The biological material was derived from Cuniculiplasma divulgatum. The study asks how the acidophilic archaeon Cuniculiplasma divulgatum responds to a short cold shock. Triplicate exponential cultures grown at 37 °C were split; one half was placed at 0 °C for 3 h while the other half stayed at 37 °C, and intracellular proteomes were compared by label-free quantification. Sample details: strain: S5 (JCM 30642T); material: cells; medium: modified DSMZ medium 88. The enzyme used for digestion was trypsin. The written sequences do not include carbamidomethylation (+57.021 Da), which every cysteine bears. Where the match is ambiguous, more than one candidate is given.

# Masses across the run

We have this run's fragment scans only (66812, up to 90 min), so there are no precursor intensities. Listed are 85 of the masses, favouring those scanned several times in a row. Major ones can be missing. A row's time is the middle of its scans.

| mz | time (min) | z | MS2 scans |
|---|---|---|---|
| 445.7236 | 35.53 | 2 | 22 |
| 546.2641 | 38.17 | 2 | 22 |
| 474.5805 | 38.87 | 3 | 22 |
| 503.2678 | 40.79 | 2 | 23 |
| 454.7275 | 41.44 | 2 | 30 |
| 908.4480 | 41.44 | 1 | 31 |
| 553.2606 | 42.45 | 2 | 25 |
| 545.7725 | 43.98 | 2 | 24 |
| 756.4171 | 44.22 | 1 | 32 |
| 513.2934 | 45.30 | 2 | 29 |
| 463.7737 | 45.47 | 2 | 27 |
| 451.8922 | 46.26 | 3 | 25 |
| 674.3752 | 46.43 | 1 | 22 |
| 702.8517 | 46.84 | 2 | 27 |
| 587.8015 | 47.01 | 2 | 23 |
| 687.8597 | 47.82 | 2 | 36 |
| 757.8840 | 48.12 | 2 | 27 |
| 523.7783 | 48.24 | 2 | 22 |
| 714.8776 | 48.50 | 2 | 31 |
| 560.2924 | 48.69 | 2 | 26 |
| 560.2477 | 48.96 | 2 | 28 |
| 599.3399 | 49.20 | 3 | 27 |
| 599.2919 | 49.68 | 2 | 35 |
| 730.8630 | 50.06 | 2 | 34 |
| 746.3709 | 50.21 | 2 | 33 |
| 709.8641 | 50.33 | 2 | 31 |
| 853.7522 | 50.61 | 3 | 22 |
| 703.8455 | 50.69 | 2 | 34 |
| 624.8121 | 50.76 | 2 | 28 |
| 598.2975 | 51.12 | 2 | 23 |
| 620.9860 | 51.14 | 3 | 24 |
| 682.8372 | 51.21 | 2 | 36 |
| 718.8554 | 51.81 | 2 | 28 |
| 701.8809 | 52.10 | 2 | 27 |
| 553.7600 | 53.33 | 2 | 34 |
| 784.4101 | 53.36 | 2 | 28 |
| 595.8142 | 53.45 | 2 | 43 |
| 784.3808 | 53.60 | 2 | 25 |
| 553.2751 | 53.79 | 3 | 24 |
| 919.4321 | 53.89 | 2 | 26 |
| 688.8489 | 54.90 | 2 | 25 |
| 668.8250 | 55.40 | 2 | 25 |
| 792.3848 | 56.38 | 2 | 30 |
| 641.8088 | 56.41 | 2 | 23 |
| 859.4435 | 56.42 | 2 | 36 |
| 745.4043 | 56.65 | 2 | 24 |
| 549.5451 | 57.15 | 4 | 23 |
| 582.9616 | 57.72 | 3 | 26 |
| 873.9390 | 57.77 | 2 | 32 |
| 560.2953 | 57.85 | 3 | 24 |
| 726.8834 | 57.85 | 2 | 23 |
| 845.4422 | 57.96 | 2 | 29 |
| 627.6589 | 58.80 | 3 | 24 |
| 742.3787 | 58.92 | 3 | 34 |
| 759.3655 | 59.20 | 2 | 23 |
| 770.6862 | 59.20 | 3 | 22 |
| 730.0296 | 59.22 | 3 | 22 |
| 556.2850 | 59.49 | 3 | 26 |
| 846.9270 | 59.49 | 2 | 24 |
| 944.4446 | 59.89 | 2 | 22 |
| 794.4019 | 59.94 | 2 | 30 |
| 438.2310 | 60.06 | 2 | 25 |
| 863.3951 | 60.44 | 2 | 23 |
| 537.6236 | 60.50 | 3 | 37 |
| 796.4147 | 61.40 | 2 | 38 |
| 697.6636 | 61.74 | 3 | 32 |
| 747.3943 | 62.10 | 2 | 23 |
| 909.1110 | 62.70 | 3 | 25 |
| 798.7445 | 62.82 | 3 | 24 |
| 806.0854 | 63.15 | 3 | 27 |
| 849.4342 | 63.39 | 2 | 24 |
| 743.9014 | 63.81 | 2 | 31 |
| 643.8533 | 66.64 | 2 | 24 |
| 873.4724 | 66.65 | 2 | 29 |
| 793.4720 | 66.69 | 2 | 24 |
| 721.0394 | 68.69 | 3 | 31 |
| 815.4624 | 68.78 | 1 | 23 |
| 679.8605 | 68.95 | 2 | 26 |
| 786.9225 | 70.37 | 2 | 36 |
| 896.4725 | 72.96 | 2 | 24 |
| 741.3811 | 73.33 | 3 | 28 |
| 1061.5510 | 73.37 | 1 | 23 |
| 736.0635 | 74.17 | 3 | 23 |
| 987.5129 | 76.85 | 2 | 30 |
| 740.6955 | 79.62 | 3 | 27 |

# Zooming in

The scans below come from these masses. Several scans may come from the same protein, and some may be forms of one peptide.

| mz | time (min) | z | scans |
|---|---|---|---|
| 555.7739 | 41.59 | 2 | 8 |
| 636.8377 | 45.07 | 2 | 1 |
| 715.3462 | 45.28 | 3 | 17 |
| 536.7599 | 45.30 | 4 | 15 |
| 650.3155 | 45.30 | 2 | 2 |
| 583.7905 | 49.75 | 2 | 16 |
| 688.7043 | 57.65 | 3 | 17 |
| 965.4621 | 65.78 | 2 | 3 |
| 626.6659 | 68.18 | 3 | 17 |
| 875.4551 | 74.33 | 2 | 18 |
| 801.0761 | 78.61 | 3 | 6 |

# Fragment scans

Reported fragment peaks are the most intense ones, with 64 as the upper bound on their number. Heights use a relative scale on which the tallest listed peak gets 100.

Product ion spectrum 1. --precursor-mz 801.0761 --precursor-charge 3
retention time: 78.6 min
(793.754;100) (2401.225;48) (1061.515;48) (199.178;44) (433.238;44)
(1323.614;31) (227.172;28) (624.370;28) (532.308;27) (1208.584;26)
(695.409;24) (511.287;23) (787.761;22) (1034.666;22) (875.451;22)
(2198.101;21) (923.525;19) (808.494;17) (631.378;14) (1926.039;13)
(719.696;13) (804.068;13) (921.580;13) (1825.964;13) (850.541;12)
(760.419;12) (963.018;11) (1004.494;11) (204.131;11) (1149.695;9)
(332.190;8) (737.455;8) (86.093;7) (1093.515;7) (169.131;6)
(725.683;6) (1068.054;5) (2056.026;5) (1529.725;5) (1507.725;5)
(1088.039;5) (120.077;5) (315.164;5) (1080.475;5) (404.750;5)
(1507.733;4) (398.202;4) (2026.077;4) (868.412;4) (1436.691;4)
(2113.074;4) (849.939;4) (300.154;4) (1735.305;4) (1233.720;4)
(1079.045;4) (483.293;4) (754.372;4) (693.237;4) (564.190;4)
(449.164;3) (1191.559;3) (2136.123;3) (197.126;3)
Candidate: unassigned

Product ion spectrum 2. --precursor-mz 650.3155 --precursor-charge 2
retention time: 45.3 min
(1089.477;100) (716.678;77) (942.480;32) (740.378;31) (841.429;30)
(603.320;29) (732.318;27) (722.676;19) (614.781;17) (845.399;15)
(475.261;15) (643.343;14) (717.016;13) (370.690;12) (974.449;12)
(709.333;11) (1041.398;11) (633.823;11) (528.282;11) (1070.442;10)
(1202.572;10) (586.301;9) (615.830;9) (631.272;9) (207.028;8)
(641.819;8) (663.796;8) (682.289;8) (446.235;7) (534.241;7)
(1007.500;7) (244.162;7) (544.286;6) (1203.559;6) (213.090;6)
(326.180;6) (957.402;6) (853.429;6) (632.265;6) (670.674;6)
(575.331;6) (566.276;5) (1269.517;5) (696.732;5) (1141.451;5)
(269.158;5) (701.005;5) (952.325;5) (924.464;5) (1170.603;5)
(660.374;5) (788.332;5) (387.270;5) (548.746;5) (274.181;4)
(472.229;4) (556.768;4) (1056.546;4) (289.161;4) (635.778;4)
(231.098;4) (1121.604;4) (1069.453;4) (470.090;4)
Candidate: EDITTHQSVNR
Assignment confidence: 99%
Other possibilities: none
From: Adenylate kinase (adkA, A0A1N5VZU7)
Ions assigned:
289.161 → y2
370.690 → y6++
475.261 → y4
528.282 → y9++
603.320 → y5
740.378 → y6
841.429 → y7
924.464 → y8-H2O
942.480 → y8

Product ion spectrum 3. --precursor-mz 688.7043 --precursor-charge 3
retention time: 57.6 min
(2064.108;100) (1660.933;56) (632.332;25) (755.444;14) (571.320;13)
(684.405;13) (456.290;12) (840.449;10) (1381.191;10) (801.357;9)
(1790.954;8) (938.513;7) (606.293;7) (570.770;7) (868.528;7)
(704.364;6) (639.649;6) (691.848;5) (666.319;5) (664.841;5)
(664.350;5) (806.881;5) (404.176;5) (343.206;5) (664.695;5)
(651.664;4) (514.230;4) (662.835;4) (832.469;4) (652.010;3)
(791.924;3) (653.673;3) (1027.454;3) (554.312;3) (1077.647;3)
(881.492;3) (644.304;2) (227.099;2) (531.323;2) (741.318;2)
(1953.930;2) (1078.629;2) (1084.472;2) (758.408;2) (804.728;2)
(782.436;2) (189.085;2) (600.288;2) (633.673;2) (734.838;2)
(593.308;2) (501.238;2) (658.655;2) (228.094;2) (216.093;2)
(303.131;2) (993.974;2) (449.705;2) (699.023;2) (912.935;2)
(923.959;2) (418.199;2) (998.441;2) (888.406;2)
Candidate: no reliable match

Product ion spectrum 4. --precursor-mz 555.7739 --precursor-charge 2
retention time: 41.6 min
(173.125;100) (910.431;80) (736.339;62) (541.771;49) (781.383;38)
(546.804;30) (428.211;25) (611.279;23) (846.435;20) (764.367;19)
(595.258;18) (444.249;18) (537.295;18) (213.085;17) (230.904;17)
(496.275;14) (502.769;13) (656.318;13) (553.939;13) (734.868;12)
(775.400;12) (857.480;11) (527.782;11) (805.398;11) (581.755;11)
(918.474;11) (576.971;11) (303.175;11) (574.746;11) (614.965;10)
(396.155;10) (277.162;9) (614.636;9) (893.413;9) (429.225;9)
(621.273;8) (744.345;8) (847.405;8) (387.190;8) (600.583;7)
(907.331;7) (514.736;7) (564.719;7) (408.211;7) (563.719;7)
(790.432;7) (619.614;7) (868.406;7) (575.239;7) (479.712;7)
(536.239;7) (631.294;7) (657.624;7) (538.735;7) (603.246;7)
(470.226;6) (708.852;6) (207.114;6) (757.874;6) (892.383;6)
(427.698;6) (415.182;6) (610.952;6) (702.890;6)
Candidate: no peptide assigned

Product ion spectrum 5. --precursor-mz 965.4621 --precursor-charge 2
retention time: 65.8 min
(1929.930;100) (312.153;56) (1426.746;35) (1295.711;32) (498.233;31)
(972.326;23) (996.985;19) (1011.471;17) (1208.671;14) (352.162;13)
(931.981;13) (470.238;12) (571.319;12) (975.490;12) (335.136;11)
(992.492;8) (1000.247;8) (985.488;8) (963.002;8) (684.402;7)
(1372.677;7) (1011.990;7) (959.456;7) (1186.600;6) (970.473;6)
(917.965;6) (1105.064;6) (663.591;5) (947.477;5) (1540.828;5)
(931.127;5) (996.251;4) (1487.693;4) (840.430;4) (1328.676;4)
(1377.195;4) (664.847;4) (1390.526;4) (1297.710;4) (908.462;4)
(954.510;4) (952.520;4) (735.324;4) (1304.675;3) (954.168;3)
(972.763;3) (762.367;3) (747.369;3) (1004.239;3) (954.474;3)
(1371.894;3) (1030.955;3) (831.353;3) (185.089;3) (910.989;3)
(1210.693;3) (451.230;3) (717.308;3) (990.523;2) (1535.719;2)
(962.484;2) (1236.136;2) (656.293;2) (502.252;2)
Candidate: not identified

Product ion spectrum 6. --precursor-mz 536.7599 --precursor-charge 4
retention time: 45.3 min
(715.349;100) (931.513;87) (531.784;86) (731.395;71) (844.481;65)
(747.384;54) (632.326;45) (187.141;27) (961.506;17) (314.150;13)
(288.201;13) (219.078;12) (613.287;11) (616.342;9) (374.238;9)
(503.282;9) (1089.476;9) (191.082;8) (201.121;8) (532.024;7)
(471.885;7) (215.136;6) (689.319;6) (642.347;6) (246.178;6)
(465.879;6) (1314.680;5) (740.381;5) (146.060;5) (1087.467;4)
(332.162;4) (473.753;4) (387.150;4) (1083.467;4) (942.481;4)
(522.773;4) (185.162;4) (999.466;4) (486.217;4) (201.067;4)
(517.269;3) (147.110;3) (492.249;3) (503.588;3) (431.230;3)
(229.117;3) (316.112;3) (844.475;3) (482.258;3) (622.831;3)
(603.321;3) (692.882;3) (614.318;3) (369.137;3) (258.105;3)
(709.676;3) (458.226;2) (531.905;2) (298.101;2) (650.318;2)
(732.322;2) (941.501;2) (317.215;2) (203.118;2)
Against scan 2, the neutral mass is about 844.39 Da heavier. The peaks in common include scan 2's y5, y6 and y8.
Candidate: TRDEETIEDITTHQSVNR
Assignment confidence: 90%
Other possibilities: none
From: Adenylate kinase (adkA, A0A1N5VZU7)
Ions assigned:
603.321 → y5
650.318 → y11++
715.349 → parent+++
732.322 → b6
740.381 → y6
942.481 → y8
1089.476 → b9

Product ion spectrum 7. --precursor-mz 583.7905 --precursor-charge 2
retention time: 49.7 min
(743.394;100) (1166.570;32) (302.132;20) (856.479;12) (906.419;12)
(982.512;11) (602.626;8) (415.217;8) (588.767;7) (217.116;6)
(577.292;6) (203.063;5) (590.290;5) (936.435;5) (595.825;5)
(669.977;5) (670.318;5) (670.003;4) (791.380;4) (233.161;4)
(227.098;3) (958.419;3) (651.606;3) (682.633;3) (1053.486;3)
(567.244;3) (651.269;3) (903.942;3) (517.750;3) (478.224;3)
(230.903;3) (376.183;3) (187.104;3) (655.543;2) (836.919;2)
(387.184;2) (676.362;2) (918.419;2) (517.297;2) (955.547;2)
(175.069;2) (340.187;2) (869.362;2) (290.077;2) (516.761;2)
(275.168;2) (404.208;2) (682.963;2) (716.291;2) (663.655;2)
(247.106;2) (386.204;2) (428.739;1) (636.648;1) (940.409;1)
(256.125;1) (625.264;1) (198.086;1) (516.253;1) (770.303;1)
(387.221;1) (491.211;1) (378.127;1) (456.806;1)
Candidate: LFDDVVSSER
Assignment confidence: 90%
Other possibilities: none
From: dTDP-4-dehydrorhamnose reductase (CPM_0388, A0A1N5T075)
Ions assigned:
233.161 → a2
376.183 → b3
478.224 → y4
491.211 → b4
577.292 → y5
590.290 → b5
676.362 → y6
791.380 → y7
906.419 → y8
1053.486 → y9
1166.570 → parent

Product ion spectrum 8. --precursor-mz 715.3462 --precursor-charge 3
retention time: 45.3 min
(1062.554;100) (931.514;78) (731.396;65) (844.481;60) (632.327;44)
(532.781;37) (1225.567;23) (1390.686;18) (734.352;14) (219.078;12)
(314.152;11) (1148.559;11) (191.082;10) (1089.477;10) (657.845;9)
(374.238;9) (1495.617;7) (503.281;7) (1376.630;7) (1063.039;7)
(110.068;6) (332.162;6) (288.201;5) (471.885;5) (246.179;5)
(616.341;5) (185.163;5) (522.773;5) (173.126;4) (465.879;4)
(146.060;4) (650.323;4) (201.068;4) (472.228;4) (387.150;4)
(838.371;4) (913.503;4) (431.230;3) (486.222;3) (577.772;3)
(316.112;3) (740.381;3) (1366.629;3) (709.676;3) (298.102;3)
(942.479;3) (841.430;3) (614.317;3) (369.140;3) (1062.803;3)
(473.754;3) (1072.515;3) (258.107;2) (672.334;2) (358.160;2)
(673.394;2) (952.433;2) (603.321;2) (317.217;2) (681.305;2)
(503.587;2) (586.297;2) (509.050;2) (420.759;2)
Same neutral mass as scan 6, in a different charge state and at about the same time. Shared peaks include that scan's b9, y5, y6, y8 and y11++.
Candidate: TRDEETIEDITTHQSVNR
Assignment confidence: 90%
Other possibilities: none
From: Adenylate kinase (adkA, A0A1N5VZU7)
Ions assigned:
586.297 → y5-NH3
603.321 → y5
650.323 → y11++
709.676 → parent-NH3+++
740.381 → y6
841.430 → y7
942.479 → y8
1072.515 → parent++
1089.477 → b9

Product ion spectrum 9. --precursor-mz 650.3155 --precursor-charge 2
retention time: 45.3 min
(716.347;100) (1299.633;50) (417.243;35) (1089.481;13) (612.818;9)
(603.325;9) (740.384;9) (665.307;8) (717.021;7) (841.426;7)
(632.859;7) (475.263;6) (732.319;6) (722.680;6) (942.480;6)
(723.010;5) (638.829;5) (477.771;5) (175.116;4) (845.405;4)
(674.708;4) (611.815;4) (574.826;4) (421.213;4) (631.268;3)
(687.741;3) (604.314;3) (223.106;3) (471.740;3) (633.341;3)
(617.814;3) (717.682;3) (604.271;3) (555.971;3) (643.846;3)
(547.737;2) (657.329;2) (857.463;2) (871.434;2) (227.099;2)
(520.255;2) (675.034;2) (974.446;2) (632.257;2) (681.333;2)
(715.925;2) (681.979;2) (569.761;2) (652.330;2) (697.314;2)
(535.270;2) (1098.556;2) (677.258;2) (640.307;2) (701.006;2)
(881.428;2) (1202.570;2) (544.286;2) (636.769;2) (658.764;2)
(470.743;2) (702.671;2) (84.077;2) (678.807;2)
Same precursor as scan 2 and at about the same time. Shared peaks include scan 2's y4, y5, y6, y7 and y8.
Candidate: EDITTHQSVNR
Assignment confidence: 85%
Other possibilities: none
From: Adenylate kinase (adkA, A0A1N5VZU7)
Ions assigned:
175.116 → y1
421.213 → y7++
471.740 → y8++
475.263 → y4
603.325 → y5
697.314 → b6
740.384 → y6
841.426 → y7
942.480 → y8
1299.633 → parent

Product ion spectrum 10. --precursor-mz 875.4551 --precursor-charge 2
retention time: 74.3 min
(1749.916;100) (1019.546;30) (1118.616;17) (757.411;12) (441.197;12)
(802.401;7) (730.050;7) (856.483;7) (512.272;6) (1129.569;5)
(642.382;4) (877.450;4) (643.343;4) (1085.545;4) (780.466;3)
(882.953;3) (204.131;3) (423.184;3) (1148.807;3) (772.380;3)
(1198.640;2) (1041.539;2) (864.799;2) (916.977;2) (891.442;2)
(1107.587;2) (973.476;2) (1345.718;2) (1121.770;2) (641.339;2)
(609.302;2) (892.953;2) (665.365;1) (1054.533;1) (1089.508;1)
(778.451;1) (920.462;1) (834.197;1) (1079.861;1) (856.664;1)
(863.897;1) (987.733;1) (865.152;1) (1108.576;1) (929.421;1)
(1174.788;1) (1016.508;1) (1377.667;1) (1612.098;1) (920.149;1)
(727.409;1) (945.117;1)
Candidate: VSAFFLLEAEPEEIR
Assignment confidence: 90%
Other possibilities: none
From: Adenylate kinase (adkA, A0A1N5VZU7)
Ions assigned:
643.343 → y5
665.365 → b6
772.380 → y6
778.451 → b7
1085.545 → y9
1107.587 → b10
1198.640 → y10
1345.718 → y11
1749.916 → parent

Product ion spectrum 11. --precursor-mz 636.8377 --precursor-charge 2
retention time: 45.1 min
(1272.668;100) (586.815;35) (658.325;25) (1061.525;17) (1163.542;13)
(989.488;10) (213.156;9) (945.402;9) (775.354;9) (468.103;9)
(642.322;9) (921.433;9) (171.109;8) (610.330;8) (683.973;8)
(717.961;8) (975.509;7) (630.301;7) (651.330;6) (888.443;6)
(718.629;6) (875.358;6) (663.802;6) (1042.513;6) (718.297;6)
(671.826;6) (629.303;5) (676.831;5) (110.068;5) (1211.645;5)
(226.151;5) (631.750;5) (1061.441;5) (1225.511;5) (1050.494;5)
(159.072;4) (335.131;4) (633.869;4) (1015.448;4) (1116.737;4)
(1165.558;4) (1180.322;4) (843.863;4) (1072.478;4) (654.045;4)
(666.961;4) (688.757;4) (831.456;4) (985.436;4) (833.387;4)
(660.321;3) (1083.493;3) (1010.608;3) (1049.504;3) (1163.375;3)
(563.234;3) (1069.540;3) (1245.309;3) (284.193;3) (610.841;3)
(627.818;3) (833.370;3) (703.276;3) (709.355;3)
Candidate: IVATIEEPSEGK
Assignment confidence: 90%
Other possibilities: none
From: PepT family ABC transporter ATPase (CSP5_1069, A0A1N5UPU2)
Ions assigned:
213.156 → b2
284.193 → b3
775.354 → y7
888.443 → y8
989.488 → y9
1042.513 → y10-H2O
1069.540 → b10
1272.668 → parent

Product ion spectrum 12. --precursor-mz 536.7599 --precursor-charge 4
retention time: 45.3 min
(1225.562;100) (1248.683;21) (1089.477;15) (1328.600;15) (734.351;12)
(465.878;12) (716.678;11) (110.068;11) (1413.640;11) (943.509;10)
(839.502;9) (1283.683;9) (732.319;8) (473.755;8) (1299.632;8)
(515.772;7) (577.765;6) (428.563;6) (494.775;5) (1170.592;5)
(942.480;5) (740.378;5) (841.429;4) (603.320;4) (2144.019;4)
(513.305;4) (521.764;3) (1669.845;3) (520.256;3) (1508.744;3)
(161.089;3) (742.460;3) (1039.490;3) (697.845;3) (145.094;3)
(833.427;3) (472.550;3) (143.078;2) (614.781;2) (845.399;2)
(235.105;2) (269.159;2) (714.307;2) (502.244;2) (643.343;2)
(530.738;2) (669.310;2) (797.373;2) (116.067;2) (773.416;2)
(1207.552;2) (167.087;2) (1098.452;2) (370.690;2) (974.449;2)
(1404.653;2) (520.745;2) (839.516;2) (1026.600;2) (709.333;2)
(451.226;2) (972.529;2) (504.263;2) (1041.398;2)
Same precursor as scan 6 and at about the same time. The peaks in common include that scan's b6, b9, y5, y6 and y8.
Candidate: TRDEETIEDITTHQSVNR
Assignment confidence: 90%
Other possibilities: none
From: Adenylate kinase (adkA, A0A1N5VZU7)
Ions assigned:
370.690 → y6++
603.320 → y5
697.845 → y12-H2O++
714.307 → b6-H2O
732.319 → b6
740.378 → y6
841.429 → y7
845.399 → b7
942.480 → y8
974.449 → b8
1089.477 → b9
1170.592 → y10
1299.632 → y11
1404.653 → b12
2144.019 → parent

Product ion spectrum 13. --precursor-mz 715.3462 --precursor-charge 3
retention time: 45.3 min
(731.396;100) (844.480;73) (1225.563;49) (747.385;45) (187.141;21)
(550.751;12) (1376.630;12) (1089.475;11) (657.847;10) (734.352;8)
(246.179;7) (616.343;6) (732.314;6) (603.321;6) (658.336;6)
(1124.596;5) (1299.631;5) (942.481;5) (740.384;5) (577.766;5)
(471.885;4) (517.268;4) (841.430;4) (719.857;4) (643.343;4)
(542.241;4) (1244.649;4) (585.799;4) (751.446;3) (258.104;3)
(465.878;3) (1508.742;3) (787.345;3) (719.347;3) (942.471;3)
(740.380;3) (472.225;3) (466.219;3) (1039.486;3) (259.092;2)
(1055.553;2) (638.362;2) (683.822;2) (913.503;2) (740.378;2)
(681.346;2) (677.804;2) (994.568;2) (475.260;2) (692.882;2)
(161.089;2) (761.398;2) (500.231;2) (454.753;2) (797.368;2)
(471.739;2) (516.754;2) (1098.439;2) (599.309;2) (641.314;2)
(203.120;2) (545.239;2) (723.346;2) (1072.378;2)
Same precursor as scan 8 and at about the same time. Recurring here: scan 8's b9, y5, y6, y7 and y8.
Candidate: TRDEETIEDITTHQSVNR
Assignment confidence: 90%
Other possibilities: none
From: Adenylate kinase (adkA, A0A1N5VZU7)
Ions assigned:
471.739 → y8++
475.260 → y4
545.239 → b9++
585.799 → y10++
603.321 → y5
641.314 → y11-H2O++
723.346 → y6-NH3
732.314 → b6
740.380 → y6
841.430 → y7
942.471 → y8
1055.553 → y9
1089.475 → b9
1299.631 → y11

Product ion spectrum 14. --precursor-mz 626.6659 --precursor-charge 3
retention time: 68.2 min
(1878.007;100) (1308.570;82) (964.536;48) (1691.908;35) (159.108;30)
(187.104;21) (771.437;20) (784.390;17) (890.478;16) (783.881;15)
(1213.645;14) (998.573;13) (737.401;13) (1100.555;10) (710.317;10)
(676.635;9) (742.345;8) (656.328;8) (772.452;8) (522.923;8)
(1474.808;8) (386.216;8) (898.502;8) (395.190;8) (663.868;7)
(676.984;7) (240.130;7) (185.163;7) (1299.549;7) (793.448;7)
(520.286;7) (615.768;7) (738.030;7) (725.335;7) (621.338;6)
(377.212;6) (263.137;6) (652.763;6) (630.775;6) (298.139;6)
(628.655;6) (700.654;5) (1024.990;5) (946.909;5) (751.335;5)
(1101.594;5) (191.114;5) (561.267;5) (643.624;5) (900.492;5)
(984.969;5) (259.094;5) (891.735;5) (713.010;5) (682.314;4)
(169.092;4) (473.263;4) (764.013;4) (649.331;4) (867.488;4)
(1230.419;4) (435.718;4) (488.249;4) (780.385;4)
Candidate: VSAFFLLEAEPEEIRK
Assignment confidence: 90%
Other possibilities: none
From: Adenylate kinase (adkA, A0A1N5VZU7)
Ions assigned:
187.104 → b2
240.130 → b3-H2O
377.212 → y6-H2O++
386.216 → y6++
663.868 → y11++
737.401 → y12++
771.437 → y6
900.492 → y7
1100.555 → y9
1213.645 → y10
1691.908 → y14
1878.007 → parent

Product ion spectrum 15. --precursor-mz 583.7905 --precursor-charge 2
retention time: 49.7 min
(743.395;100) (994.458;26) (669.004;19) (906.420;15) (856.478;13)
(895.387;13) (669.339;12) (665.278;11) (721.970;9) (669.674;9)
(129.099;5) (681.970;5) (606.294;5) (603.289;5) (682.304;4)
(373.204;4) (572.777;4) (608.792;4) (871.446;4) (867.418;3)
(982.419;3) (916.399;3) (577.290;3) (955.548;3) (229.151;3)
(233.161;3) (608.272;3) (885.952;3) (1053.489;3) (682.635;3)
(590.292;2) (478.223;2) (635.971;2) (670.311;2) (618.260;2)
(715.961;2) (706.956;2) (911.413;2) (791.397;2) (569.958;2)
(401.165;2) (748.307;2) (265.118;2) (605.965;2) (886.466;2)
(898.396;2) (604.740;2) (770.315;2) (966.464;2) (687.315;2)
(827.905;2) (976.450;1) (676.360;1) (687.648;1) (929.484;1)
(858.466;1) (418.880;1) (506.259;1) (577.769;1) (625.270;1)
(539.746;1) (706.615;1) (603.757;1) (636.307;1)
Same precursor as scan 7 and at about the same time. Shared peaks include that scan's b5, y4, y5, y6, y7, y8 and y9.
Candidate: LFDDVVSSER
Assignment confidence: 90%
Other possibilities: none
From: dTDP-4-dehydrorhamnose reductase (CPM_0388, A0A1N5T075)
Ions assigned:
233.161 → a2
478.223 → y4
577.290 → y5
590.292 → b5
676.360 → y6
791.397 → y7
906.420 → y8
1053.489 → y9

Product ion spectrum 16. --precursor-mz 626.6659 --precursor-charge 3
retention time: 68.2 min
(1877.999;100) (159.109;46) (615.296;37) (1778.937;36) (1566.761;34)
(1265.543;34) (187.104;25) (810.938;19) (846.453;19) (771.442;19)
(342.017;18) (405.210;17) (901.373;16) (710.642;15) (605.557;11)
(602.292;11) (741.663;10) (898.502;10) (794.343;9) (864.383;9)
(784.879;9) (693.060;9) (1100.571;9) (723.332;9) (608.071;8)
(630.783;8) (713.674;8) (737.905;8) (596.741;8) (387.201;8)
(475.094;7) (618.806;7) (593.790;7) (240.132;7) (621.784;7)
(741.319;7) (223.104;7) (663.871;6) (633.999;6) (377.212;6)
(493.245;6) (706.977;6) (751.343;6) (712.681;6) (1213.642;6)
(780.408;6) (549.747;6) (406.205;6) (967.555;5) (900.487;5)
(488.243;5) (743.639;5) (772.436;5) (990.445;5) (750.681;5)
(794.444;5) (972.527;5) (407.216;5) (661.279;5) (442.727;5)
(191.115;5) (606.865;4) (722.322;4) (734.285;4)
The same precursor as scan 14 and at about the same time. Shared peaks include scan 14's b2, y6, y7, y9, y10 and y11++.
Candidate: VSAFFLLEAEPEEIRK
Assignment confidence: 90%
Other possibilities: none
From: Adenylate kinase (adkA, A0A1N5VZU7)
Ions assigned:
187.104 → b2
240.132 → b3-H2O
377.212 → y6-H2O++
387.201 → b4-H2O
405.210 → b4
663.871 → y11++
771.442 → y6
810.938 → y13++
846.453 → y14++
900.487 → y7
1100.571 → y9
1213.642 → y10
1778.937 → y15
1877.999 → parent

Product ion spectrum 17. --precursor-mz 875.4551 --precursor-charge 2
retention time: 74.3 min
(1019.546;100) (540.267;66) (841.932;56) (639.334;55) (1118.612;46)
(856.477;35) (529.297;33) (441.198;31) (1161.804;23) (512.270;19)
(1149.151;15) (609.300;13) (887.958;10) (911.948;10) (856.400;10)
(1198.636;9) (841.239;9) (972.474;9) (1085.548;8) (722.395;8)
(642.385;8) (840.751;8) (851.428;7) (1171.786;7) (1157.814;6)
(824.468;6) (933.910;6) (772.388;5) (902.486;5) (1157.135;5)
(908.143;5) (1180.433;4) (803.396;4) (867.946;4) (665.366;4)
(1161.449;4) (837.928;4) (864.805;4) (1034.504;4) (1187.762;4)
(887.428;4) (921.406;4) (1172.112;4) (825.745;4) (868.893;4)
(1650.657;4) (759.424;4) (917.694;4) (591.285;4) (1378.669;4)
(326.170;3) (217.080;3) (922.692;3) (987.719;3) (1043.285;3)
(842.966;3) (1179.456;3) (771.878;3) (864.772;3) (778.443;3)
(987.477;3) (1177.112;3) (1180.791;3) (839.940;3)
The same precursor as scan 10 and at about the same time. The peaks in common include that scan's b6, b7, y6, y9 and y10.
Candidate: VSAFFLLEAEPEEIR
Assignment confidence: 90%
Other possibilities: none
From: Adenylate kinase (adkA, A0A1N5VZU7)
Ions assigned:
665.366 → b6
772.388 → y6
778.443 → b7
972.474 → y8
1085.548 → y9
1198.636 → y10

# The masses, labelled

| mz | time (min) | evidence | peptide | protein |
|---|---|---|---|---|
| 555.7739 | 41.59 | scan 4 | unlabelled | - |
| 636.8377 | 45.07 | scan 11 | IVATIEEPSEGK | PepT family ABC transporter ATPase (A0A1N5UPU2) |
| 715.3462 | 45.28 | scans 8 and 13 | TRDEETIEDITTHQSVNR | adkA |
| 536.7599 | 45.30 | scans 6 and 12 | TRDEETIEDITTHQSVNR | adkA |
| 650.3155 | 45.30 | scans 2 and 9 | EDITTHQSVNR | adkA |
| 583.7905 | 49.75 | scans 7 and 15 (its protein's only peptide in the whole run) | LFDDVVSSER | dTDP-4-dehydrorhamnose reductase (A0A1N5T075) (rests on one peptide) |
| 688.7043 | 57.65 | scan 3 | unlabelled | - |
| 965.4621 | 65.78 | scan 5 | unlabelled | - |
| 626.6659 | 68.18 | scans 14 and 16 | VSAFFLLEAEPEEIRK | adkA |
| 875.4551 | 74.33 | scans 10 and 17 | VSAFFLLEAEPEEIR | adkA |
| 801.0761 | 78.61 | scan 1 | unlabelled | - |

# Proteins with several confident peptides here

- Scans 2, 6, 8, 9, 10, 12, 13, 14, 16 and 17: 4 peptides of Adenylate kinase (adkA, A0A1N5VZU7). These scans cover residues 104-119 and 128-145 of its 182 residues.